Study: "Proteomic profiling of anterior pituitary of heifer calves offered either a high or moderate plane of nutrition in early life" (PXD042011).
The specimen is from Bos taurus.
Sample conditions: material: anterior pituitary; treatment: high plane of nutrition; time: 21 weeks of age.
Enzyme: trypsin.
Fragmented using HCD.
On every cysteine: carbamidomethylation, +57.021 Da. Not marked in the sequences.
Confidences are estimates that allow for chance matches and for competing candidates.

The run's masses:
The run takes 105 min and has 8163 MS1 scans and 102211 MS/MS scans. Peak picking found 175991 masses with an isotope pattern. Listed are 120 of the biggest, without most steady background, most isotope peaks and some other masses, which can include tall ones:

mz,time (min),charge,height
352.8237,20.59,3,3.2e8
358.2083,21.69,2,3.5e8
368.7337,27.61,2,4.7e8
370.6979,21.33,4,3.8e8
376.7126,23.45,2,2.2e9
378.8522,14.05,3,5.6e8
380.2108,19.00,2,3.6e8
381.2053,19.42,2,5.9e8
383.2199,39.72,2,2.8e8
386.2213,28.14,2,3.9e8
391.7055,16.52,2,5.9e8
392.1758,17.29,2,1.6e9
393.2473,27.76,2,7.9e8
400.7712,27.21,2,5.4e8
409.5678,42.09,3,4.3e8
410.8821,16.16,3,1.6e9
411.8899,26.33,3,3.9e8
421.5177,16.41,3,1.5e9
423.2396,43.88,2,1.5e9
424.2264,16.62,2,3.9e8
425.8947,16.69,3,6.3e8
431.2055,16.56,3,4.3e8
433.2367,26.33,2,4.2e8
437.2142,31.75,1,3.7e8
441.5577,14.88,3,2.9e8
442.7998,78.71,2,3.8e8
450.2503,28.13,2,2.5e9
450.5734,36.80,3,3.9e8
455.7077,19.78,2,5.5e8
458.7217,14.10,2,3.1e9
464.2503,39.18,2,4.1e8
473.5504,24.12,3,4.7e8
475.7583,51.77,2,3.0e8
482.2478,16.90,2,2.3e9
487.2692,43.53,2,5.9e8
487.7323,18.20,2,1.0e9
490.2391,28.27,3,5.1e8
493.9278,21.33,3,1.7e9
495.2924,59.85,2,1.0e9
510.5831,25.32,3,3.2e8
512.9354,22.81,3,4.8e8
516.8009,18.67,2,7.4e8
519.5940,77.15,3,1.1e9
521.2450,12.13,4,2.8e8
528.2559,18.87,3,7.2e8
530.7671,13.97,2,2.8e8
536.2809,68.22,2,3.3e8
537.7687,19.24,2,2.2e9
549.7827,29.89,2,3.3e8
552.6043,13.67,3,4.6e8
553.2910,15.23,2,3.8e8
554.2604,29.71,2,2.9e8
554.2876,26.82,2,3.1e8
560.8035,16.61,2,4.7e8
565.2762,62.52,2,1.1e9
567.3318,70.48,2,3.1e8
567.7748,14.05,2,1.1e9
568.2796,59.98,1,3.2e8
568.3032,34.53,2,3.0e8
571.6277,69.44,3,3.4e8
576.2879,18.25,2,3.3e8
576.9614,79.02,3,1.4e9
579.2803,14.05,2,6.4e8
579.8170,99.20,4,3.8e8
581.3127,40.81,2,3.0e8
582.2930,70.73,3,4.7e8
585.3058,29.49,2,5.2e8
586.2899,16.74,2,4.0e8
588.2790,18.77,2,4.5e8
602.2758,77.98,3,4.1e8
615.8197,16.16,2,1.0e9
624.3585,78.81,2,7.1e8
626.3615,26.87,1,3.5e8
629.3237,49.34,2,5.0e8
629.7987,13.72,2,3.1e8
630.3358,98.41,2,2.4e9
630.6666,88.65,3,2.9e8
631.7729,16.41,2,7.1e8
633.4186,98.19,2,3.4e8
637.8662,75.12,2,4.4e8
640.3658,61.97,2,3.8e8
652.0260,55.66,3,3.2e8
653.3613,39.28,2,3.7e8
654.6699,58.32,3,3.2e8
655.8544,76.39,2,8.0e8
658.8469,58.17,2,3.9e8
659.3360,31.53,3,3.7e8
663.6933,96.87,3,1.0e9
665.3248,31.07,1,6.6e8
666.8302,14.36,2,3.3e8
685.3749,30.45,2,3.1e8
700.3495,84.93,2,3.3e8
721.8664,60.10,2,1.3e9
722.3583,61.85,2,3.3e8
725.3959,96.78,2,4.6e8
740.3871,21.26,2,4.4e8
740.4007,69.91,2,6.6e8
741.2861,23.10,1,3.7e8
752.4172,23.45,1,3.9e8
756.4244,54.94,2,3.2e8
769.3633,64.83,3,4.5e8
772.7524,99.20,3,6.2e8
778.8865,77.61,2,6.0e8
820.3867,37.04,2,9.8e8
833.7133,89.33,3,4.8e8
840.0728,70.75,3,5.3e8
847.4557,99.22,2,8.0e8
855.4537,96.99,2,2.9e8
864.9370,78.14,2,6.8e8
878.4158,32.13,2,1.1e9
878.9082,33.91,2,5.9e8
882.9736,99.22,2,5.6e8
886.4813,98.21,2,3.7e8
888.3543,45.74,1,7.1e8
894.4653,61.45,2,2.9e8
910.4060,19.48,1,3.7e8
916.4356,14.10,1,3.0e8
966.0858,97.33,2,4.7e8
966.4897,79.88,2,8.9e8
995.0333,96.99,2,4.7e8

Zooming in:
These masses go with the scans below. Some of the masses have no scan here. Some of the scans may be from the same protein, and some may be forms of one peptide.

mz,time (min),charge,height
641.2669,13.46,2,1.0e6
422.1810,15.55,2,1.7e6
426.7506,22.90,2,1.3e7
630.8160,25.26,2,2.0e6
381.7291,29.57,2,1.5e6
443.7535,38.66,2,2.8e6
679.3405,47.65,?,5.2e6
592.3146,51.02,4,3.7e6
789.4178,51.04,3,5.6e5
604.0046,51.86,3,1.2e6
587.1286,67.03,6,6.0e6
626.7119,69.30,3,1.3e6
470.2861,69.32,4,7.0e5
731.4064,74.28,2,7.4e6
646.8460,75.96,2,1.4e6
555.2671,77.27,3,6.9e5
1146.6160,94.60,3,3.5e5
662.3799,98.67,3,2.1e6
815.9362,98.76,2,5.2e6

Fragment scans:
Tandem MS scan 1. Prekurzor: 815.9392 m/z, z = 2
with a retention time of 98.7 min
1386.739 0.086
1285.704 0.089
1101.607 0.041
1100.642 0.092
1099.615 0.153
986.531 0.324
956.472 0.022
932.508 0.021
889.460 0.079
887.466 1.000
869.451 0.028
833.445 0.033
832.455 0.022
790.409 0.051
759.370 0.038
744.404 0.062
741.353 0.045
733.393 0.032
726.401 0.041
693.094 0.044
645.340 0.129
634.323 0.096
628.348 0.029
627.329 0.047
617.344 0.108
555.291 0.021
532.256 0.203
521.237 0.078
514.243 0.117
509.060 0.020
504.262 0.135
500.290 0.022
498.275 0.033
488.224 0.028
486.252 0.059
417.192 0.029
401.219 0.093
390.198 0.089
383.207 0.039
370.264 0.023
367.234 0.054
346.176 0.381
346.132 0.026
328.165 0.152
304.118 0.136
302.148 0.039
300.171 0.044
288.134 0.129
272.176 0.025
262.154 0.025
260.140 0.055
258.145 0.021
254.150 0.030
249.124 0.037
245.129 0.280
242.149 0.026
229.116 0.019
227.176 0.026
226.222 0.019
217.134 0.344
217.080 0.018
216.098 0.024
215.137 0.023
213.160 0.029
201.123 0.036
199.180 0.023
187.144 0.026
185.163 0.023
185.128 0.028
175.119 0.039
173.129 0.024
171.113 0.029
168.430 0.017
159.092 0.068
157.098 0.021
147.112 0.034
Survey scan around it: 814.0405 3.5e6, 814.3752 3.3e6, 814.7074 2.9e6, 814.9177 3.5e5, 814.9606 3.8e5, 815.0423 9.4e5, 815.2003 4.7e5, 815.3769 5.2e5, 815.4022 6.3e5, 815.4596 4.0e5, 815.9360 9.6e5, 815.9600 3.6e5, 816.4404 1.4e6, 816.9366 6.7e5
Leading candidate: PFTWIVPGVLMGGEK
Estimated probability: 99%
Next best: none in contention
Identified fragments: 147.112 is y1, 157.098 is GV internal, 159.092 is immonium W, 185.163 is IV-CO internal, 213.160 is IV internal, 217.134 is a2, 245.129 is b2, 249.124 is FT internal, 254.150 is VPG internal, 258.145 is y2-H2O, 260.140 is TW-CO internal, 272.176 is WI-CO internal, 288.134 is TW internal, 300.171 is WI internal, 328.165 is b3-H2O, 346.176 is b3, 367.234 is IVPG internal, 383.207 is TWI-H2O internal, 390.198 is y4, 401.219 is TWI internal, 498.275 is PGVLM internal, 500.290 is TWIV internal, 504.262 is a4, 514.243 is b4-H2O, 521.237 is y5, 532.256 is b4, 617.344 is a5, 627.329 is b5-H2O, 634.323 is y6, 645.340 is b5, 726.401 is b6-H2O, 733.393 is y7, 744.404 is b6, 790.409 is y8, 869.451 is y9-H2O, 887.466 is y9, 986.531 is y10, 1099.615 is y11, 1285.704 is y12, 1386.739 is y13

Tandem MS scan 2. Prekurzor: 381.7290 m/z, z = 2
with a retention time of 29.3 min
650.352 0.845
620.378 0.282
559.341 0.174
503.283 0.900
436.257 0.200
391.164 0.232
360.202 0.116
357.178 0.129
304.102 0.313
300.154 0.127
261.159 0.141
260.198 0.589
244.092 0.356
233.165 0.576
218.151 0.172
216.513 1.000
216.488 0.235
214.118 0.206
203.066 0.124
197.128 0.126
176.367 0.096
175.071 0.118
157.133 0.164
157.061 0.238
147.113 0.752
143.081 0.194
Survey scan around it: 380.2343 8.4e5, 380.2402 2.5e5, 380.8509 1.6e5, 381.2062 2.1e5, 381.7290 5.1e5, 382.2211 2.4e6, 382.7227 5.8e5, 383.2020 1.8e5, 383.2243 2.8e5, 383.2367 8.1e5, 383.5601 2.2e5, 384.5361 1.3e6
Leading candidate: AAALAFAK
Estimated probability: 98%
Next best: none in contention
Identified fragments: 143.081 is b2, 147.113 is y1, 214.118 is b3, 218.151 is y2, 436.257 is y4, 620.378 is y6

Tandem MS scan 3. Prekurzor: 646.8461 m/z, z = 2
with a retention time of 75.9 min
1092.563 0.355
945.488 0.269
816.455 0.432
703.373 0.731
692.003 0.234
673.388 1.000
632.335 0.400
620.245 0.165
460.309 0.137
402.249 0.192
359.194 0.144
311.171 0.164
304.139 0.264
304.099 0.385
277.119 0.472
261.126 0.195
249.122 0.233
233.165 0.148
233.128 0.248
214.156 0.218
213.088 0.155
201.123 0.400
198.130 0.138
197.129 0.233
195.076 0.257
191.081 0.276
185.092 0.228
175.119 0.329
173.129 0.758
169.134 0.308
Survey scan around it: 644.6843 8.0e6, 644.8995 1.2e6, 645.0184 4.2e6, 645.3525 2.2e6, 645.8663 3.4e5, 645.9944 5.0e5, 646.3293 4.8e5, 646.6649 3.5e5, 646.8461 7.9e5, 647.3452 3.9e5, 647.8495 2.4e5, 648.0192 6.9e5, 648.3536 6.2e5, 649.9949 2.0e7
Leading candidate: SIFEIATELNR
Estimated probability: 99%
Next best: none in contention
Identified fragments: 173.129 is a2, 175.119 is y1, 201.123 is b2, 249.122 is FE-CO internal, 277.119 is FE internal, 402.249 is y3, 632.335 is y5, 703.373 is y6, 816.455 is y7, 1092.563 is y9

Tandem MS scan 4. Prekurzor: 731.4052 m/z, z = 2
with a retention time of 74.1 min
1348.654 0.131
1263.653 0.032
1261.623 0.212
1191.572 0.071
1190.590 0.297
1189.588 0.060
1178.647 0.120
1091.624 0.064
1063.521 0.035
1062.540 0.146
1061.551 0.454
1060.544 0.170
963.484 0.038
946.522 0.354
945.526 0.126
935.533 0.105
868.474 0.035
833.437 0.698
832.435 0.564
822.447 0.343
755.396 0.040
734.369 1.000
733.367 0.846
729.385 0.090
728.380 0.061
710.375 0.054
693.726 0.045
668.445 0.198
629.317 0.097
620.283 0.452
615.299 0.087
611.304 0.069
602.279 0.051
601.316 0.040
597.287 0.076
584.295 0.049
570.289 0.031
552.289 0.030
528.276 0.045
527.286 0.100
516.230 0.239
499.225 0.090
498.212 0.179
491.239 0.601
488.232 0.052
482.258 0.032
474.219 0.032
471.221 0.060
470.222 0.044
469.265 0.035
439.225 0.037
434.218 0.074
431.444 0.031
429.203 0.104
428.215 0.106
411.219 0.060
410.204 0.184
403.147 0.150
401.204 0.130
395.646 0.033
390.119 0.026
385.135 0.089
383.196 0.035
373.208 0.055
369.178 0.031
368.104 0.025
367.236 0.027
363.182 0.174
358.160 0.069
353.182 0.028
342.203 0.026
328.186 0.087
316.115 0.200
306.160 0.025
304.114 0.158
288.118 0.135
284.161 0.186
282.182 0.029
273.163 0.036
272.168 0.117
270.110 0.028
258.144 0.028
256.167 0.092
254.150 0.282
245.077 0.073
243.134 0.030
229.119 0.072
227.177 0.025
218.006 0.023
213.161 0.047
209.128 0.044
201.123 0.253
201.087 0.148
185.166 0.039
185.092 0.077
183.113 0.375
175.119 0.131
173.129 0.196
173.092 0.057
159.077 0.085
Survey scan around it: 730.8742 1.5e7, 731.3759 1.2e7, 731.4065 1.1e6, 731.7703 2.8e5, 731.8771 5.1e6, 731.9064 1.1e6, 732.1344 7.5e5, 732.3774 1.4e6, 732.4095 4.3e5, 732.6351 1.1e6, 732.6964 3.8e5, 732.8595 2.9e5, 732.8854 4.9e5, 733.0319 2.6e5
Leading candidate: (+42.01)-AAVSGVLPQVPEPR
Estimated probability: 99%
Next best: none in contention
Identified fragments: 175.119 is y1, 185.092 is b2, 256.167 is a3, 284.161 is b3, 353.182 is b4-H2O, 410.204 is b5-H2O, 428.215 is b5, 527.286 is b6, 822.447 is y7, 935.533 is y8, 1091.624 is y10, 1178.647 is y11
Another precursor seems to contribute: LSAEDLVLEGAGMR, charge 2, m/z 730.87; its peaks: 201.123 is b2, 306.160 is y2, 363.182 is y3, 401.204 is b4, 434.218 is y4, 491.239 is y5, 516.230 is b5, 620.283 is y6, 629.317 is b6, 728.380 is b7, 733.367 is y7, 832.435 is y8, 945.526 is y9, 1060.544 is y10, 1189.588 is y11

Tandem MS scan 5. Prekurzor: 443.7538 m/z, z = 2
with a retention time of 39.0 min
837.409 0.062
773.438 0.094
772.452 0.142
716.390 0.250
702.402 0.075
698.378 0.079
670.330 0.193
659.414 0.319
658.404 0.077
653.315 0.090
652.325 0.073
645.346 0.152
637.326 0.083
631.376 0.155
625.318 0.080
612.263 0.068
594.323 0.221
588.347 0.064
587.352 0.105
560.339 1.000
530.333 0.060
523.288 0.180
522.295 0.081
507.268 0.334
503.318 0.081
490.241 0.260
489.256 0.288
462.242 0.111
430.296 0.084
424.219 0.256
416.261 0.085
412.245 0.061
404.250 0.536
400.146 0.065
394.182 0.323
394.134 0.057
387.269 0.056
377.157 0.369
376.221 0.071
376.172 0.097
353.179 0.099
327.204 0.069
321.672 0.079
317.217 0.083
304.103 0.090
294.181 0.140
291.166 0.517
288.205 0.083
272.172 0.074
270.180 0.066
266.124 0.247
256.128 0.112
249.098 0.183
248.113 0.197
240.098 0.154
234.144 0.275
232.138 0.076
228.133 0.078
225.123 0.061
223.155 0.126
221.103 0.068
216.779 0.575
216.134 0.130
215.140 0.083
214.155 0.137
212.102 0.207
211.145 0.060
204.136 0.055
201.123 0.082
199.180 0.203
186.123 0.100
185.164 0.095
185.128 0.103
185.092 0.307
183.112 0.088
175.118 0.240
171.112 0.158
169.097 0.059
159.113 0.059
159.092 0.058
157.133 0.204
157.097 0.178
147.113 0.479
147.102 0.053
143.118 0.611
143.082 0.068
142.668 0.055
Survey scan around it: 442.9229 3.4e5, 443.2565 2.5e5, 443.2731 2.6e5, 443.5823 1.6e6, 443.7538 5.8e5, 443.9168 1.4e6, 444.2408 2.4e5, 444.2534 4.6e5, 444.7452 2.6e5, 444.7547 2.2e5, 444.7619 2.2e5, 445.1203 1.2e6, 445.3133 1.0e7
Leading candidate: (+42.01)-AAAAAIAASK
Estimated probability: 99%
Next best: none in contention
Identified fragments: 147.113 is y1, 157.097 is a2, 185.092 is b2, 216.134 is y2-H2O, 228.133 is a3, 234.144 is y2, 256.128 is b3, 327.204 is AAAI internal, 376.221 is y4, 560.339 is y6, 631.376 is y7
Another precursor seems to contribute: QHQLYVGVLGSK, charge 3, m/z 443.58; its peaks: 266.124 is b2, 291.166 is y3, 394.182 is b3, 404.250 is y4, 503.318 is y5, 507.268 is b4, 670.330 is b5

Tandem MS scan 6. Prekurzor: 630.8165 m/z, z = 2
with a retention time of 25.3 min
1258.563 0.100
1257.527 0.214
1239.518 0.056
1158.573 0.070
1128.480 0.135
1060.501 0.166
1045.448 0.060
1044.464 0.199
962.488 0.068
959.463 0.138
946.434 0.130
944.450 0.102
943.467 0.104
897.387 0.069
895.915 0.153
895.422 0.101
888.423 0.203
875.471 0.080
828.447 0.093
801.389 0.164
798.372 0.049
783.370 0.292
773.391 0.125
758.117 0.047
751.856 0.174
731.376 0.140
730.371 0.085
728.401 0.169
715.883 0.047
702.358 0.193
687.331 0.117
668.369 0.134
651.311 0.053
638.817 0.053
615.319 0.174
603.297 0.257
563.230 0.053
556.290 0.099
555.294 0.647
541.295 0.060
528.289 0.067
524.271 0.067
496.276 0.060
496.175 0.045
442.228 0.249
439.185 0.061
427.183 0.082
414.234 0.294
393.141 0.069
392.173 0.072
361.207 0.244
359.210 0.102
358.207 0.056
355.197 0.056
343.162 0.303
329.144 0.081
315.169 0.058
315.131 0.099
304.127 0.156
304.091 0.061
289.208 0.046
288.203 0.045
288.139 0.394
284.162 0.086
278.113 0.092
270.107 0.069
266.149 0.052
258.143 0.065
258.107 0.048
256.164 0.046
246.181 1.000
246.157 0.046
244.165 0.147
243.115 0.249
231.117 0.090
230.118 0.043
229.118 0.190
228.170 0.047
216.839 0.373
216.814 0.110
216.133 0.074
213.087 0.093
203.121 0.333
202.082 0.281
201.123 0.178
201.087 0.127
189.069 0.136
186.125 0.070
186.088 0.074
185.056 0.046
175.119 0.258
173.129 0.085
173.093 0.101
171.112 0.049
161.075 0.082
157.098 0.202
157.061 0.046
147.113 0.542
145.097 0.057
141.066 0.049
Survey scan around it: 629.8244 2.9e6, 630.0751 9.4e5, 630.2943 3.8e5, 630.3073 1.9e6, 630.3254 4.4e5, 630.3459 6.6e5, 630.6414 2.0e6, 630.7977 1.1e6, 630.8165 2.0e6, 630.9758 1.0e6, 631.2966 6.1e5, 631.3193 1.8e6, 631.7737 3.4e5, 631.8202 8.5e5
Leading candidate: no peptide assigned

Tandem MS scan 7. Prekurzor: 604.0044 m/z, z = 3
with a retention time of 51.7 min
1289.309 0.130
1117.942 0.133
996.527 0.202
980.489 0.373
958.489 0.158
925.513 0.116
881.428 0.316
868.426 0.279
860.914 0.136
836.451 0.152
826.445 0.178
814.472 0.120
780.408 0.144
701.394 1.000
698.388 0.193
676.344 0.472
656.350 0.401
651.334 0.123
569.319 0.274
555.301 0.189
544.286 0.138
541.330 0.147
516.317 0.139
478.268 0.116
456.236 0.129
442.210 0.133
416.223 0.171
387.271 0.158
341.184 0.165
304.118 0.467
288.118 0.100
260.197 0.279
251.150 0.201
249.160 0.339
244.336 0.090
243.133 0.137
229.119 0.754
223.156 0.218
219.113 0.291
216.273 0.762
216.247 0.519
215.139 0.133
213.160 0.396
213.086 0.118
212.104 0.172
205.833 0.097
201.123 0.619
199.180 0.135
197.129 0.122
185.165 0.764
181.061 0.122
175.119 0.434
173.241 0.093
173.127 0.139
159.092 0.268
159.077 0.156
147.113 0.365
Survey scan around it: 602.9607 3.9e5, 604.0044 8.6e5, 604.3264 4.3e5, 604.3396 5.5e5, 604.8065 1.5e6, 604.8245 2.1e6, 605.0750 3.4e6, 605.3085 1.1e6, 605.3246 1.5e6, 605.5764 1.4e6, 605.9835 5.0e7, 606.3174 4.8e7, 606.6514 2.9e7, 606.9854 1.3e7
Leading candidate: GRQNISPDKIPWSALK
Estimated probability: 99%
Next best: none in contention
Identified fragments: 147.113 is y1, 159.092 is immonium W, 201.123 is y4-NH3++, 260.197 is y2, 341.184 is PDK internal, 442.210 is PWSA internal, 456.236 is b4, 555.301 is b10++, 569.319 is b5, 656.350 is b6, 701.394 is y6, 814.472 is y7, 868.426 is b8, 996.527 is b9

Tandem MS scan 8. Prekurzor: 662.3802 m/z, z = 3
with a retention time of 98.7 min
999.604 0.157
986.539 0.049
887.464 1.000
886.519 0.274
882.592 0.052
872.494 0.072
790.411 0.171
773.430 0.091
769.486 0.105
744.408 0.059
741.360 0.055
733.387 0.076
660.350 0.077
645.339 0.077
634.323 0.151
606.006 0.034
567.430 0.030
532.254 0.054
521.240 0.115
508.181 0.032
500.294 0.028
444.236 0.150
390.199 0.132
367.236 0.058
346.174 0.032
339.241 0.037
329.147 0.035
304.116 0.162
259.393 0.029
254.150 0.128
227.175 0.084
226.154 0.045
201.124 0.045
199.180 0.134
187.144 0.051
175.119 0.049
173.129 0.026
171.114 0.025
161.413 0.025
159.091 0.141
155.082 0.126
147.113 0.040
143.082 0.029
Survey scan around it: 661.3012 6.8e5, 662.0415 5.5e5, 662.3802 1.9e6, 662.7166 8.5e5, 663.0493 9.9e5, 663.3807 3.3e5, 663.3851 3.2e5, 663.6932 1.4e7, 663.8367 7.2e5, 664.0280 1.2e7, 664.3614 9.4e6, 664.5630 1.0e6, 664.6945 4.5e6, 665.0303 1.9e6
Against scan 1, this peptide measures about 354.25 Da heavier. Shared peaks include scan 1's y1, y4, y5, y6, y7, y8, y9 and y10. Shifted by that mass: that scan's b4 to 886.519 (b7 here), b5 to 999.604 (b8 here).
Leading candidate: LLKPFTWIVPGVLMGGEK
Estimated probability: 99%
Next best: none in contention
Identified fragments: 147.113 is y1, 155.082 is PG internal, 159.091 is immonium W, 199.180 is a2, 226.154 is KP internal, 227.175 is b2, 254.150 is VPG internal, 339.241 is LKP internal, 346.174 is PFT internal, 367.236 is IVPG internal, 390.199 is y4, 444.236 is y9++, 521.240 is y5, 532.254 is PFTW internal, 634.323 is y6, 645.339 is PFTWI internal, 733.387 is y7, 744.408 is PFTWIV internal, 790.411 is y8, 886.519 is b7, 887.464 is y9, 986.539 is y10, 999.604 is b8

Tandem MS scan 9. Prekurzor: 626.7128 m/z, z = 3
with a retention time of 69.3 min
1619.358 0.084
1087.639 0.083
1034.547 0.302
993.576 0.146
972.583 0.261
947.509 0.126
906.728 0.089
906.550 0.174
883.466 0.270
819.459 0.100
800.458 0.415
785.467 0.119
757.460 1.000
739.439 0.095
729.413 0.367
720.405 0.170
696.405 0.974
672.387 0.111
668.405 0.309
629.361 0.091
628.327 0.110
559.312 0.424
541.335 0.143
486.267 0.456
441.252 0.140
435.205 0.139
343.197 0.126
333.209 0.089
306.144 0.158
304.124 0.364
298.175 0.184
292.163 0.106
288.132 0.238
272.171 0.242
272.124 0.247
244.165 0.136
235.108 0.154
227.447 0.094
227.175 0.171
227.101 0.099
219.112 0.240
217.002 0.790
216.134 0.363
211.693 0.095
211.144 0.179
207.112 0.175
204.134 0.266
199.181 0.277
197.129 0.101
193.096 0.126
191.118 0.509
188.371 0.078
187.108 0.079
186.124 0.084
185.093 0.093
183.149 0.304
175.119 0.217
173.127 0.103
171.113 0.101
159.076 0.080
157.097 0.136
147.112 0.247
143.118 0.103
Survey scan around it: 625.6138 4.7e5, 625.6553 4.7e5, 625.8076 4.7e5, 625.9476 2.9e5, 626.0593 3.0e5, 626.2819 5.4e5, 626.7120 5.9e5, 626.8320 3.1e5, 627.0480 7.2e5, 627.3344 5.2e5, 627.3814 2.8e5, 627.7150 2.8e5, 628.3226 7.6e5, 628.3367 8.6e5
Leading candidate: DRTIPIPISKPPVFIGK
Estimated probability: 99%
Next best: none in contention
Identified fragments: 147.112 is y1, 186.124 is y2-H2O, 187.108 is y2-NH3, 204.134 is y2, 292.163 is b5++, 298.175 is PIS internal, 441.252 is PPVF internal, 486.267 is b4, 668.405 is a6, 696.405 is b6, 757.460 is y7, 906.550 is b8, 972.583 is y9, 993.576 is b9
Another precursor seems to contribute: AFSFAGLPESVK, charge 2, m/z 626.83; its peaks: 219.112 is b2, 306.144 is b3, 672.387 is y6, 729.413 is y7, 1034.547 is y10

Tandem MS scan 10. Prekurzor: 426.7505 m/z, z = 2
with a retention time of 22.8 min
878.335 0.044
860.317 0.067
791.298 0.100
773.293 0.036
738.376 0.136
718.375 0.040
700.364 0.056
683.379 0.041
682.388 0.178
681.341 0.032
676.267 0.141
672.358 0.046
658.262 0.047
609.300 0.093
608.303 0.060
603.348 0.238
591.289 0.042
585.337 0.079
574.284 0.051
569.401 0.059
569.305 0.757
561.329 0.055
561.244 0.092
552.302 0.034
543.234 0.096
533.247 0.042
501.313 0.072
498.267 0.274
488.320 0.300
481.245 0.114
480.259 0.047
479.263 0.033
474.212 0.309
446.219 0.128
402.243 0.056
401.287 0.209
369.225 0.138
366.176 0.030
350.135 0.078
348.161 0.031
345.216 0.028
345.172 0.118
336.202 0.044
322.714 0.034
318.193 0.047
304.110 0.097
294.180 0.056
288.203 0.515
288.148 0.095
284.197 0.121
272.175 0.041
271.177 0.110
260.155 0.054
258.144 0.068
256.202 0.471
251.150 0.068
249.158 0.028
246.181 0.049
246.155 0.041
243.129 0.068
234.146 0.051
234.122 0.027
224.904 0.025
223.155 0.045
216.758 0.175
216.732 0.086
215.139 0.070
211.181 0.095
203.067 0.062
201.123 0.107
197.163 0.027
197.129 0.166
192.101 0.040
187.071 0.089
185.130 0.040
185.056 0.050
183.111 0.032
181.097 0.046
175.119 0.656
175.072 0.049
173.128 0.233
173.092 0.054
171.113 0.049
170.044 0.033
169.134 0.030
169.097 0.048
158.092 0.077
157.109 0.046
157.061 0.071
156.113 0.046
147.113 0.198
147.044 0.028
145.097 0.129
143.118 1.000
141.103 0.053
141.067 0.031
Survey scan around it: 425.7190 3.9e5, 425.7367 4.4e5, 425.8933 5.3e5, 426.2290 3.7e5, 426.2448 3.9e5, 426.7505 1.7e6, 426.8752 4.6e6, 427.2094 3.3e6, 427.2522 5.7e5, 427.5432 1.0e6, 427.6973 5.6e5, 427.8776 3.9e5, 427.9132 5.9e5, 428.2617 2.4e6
Leading candidate: no confident match
Part of the spectrum fits: RMGESDDSILR, charge 3, m/z 426.88; its peaks: 175.119 is y1, 288.148 is b2, 288.203 is y2, 345.172 is b3, 401.287 is y3, 474.212 is b4, 488.320 is y4, 561.244 is b5, 603.348 is y5, 676.267 is b6, 718.375 is y6, 791.298 is b7, 878.335 is b8

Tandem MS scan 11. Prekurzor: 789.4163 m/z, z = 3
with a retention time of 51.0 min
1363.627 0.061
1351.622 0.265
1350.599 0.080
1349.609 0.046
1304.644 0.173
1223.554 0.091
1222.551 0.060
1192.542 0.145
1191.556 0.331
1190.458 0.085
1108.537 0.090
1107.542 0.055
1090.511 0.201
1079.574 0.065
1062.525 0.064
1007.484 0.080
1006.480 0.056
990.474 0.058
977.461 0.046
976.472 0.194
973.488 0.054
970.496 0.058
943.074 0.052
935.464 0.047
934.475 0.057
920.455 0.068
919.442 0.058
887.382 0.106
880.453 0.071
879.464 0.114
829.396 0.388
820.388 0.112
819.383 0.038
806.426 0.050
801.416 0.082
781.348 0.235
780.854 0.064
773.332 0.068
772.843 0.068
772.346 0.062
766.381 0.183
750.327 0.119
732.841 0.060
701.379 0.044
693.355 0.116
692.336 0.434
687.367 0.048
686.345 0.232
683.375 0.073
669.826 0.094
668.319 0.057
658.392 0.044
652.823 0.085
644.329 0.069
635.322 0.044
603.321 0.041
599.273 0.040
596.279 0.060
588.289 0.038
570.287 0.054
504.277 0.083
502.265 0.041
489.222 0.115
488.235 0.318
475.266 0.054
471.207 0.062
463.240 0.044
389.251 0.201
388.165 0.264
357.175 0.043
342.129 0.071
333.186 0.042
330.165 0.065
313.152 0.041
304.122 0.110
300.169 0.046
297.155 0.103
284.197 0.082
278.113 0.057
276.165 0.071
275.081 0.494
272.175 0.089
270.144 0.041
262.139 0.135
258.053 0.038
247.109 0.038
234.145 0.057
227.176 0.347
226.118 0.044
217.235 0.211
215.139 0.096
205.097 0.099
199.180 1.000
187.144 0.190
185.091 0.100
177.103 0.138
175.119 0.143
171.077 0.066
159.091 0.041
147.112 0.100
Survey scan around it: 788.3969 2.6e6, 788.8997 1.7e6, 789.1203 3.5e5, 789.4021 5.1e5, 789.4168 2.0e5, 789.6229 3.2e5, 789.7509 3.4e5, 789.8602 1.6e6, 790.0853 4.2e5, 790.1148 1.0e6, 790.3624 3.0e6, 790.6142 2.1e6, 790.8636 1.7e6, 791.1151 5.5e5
Leading candidate: WLQHKPGQSPQSLIYQVSNR
Estimated probability: 90%
Next best: none in contention
Identified fragments: 159.091 is immonium W, 175.119 is y1, 272.175 is a2, 300.169 is b2, 475.266 is y4, 603.321 is y5, 635.322 is b11-H2O++, 644.329 is b11++, 687.367 is y12-H2O++, 766.381 is y6, 879.464 is y7, 1079.574 is y9
Another precursor seems to contribute: ILGADTSVDLEETGR, charge 2, m/z 788.40; its peaks: 227.176 is b2, 284.197 is b3, 333.186 is y3, 819.383 is y7, 1349.609 is y13

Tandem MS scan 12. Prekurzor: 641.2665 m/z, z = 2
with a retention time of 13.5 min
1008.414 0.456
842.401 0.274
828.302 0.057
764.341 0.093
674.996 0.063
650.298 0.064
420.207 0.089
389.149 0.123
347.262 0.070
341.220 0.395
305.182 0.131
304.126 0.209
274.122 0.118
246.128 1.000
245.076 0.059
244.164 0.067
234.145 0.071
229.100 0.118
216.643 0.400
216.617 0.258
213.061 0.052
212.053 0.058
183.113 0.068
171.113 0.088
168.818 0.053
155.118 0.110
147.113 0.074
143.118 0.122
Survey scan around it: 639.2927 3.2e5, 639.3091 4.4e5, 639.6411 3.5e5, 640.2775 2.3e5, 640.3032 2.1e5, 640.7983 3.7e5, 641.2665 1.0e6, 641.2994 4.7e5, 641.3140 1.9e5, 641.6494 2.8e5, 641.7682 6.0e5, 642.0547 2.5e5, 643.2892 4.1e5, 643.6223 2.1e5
Leading candidate: CLDENTEDASK
Estimated probability: 99%
Next best: none in contention
Identified fragments: 147.113 is y1, 234.145 is y2, 245.076 is DE internal, 246.128 is a2, 274.122 is b2, 305.182 is y3, 389.149 is b3, 420.207 is y4, 650.298 is y6, 764.341 is y7, 1008.414 is y9

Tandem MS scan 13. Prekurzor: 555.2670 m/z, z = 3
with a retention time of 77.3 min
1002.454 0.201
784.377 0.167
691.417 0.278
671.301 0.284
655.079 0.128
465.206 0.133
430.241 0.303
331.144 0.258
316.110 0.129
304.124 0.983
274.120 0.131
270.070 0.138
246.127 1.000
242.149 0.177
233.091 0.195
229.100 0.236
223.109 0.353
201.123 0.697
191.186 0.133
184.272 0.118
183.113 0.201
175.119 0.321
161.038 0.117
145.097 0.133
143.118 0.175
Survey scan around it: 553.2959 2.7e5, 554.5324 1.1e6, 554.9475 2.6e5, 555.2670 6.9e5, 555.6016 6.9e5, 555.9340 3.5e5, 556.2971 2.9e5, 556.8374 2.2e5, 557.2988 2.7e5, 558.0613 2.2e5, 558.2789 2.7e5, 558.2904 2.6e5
Leading candidate: CLGALFSMLHQACR
Estimated probability: 90%
Next best: none in contention
Identified fragments: 175.119 is y1, 242.149 is LGA internal, 246.127 is a2, 274.120 is b2, 331.144 is b3, 671.301 is y5, 784.377 is y6, 1002.454 is y8

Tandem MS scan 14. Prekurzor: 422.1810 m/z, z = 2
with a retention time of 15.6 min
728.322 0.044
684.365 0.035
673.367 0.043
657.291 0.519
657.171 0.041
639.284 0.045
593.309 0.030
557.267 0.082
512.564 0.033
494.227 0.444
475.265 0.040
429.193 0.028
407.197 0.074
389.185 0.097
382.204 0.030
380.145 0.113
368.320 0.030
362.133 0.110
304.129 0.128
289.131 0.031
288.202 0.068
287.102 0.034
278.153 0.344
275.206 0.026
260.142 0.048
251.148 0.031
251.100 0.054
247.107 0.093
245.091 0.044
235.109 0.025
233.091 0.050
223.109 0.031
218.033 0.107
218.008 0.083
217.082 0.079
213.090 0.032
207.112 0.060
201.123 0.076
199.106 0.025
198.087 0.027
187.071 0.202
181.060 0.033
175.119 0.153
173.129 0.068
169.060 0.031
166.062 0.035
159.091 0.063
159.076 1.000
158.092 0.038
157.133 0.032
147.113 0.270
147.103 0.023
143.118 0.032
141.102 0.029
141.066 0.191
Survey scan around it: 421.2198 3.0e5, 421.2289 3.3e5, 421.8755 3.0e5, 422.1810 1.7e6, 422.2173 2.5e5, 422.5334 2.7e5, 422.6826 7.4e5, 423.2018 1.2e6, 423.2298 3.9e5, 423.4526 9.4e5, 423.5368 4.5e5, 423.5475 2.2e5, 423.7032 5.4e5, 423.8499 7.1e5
Leading candidate: DAYSEMK
Estimated probability: 99%
Next best: none in contention
Identified fragments: 147.113 is y1, 159.076 is a2, 169.060 is b2-H2O, 187.071 is b2, 207.112 is AY-CO internal, 217.082 is SE internal, 223.109 is YS-CO internal, 233.091 is YS-H2O internal, 235.109 is AY internal, 251.100 is YS internal, 260.142 is y2-H2O, 278.153 is y2, 362.133 is YSE-H2O internal, 380.145 is YSE internal, 389.185 is y3-H2O, 407.197 is y3, 494.227 is y4, 639.284 is y5-H2O, 657.291 is y5, 728.322 is y6

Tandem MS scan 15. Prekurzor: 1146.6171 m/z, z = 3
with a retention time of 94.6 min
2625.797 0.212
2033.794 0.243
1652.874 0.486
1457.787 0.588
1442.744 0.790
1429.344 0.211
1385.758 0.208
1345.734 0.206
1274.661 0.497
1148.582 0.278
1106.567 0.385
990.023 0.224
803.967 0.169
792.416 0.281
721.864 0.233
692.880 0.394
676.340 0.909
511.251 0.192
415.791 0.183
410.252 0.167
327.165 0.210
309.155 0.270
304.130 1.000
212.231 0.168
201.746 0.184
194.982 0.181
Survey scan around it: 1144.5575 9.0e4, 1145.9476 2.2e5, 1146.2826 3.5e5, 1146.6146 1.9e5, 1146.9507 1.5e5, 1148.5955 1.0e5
Leading candidate: GPPTASPAISPATPVLPGATPLPAPAPYAVPEFQR at M+2
Estimated probability: 90%
Next best: none in contention
Identified fragments: 327.165 is ASPA internal, 511.251 is b6, 676.340 is y5, 721.864 is y13++, 792.416 is b9, 990.023 is y19++, 1106.567 is y9, 1148.582 is b13, 1274.661 is y11, 1442.744 is y13, 1457.787 is b16, 1652.874 is y15

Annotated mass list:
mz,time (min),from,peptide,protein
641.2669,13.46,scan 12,CLDENTEDASK,COA6
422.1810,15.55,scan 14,DAYSEMK,TMEM35A
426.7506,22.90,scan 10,not assigned,-
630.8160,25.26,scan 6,not assigned,-
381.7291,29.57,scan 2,AAALAFAK,BDH2
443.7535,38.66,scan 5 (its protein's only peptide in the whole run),(+42.01)-AAAAAIAASK,HACD2 (rests on one peptide)
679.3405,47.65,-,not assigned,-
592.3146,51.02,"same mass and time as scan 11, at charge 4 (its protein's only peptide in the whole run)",WLQHKPGQSPQSLIYQVSNR,Ig-like domain-containing protein (A0A3Q1LZJ8) (rests on one peptide)
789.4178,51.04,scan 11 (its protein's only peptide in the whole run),WLQHKPGQSPQSLIYQVSNR,Ig-like domain-containing protein (A0A3Q1LZJ8) (rests on one peptide)
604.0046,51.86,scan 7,GRQNISPDKIPWSALK,DYNC1H1
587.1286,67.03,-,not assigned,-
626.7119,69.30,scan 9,DRTIPIPISKPPVFIGK,DBT
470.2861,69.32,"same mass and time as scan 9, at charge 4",DRTIPIPISKPPVFIGK,DBT
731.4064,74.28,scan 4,(+42.01)-AAVSGVLPQVPEPR,DDX31
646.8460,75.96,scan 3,SIFEIATELNR,DBT
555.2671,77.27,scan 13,CLGALFSMLHQACR,DYNC1H1
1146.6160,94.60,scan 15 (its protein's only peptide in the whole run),GPPTASPAISPATPVLPGATPLPAPAPYAVPEFQR at M+2,AMPD3 (rests on one peptide)
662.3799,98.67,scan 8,LLKPFTWIVPGVLMGGEK,DDX31
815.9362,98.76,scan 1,PFTWIVPGVLMGGEK,DDX31

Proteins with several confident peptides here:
- Scans 1, 4 and 8: 3 peptides of ATP-dependent RNA helicase (DDX31, A0AAA9RRF7). These scans cover residues 2-15 and 230-247 of its 736 residues.
- Scans 3 and 9: 2 peptides of Lipoamide acyltransferase component of branched-chain alpha-keto acid dehydrogenase complex, mitochondrial (DBT, P11181). These scans cover residues 234-250 and 366-376 of its 482 residues.
- Scans 7 and 13: 2 peptides of Cytoplasmic dynein 1 heavy chain 1 (DYNC1H1, E1BDX8). These scans cover residues 2479-2492 and 4254-4269 of its 4671 residues.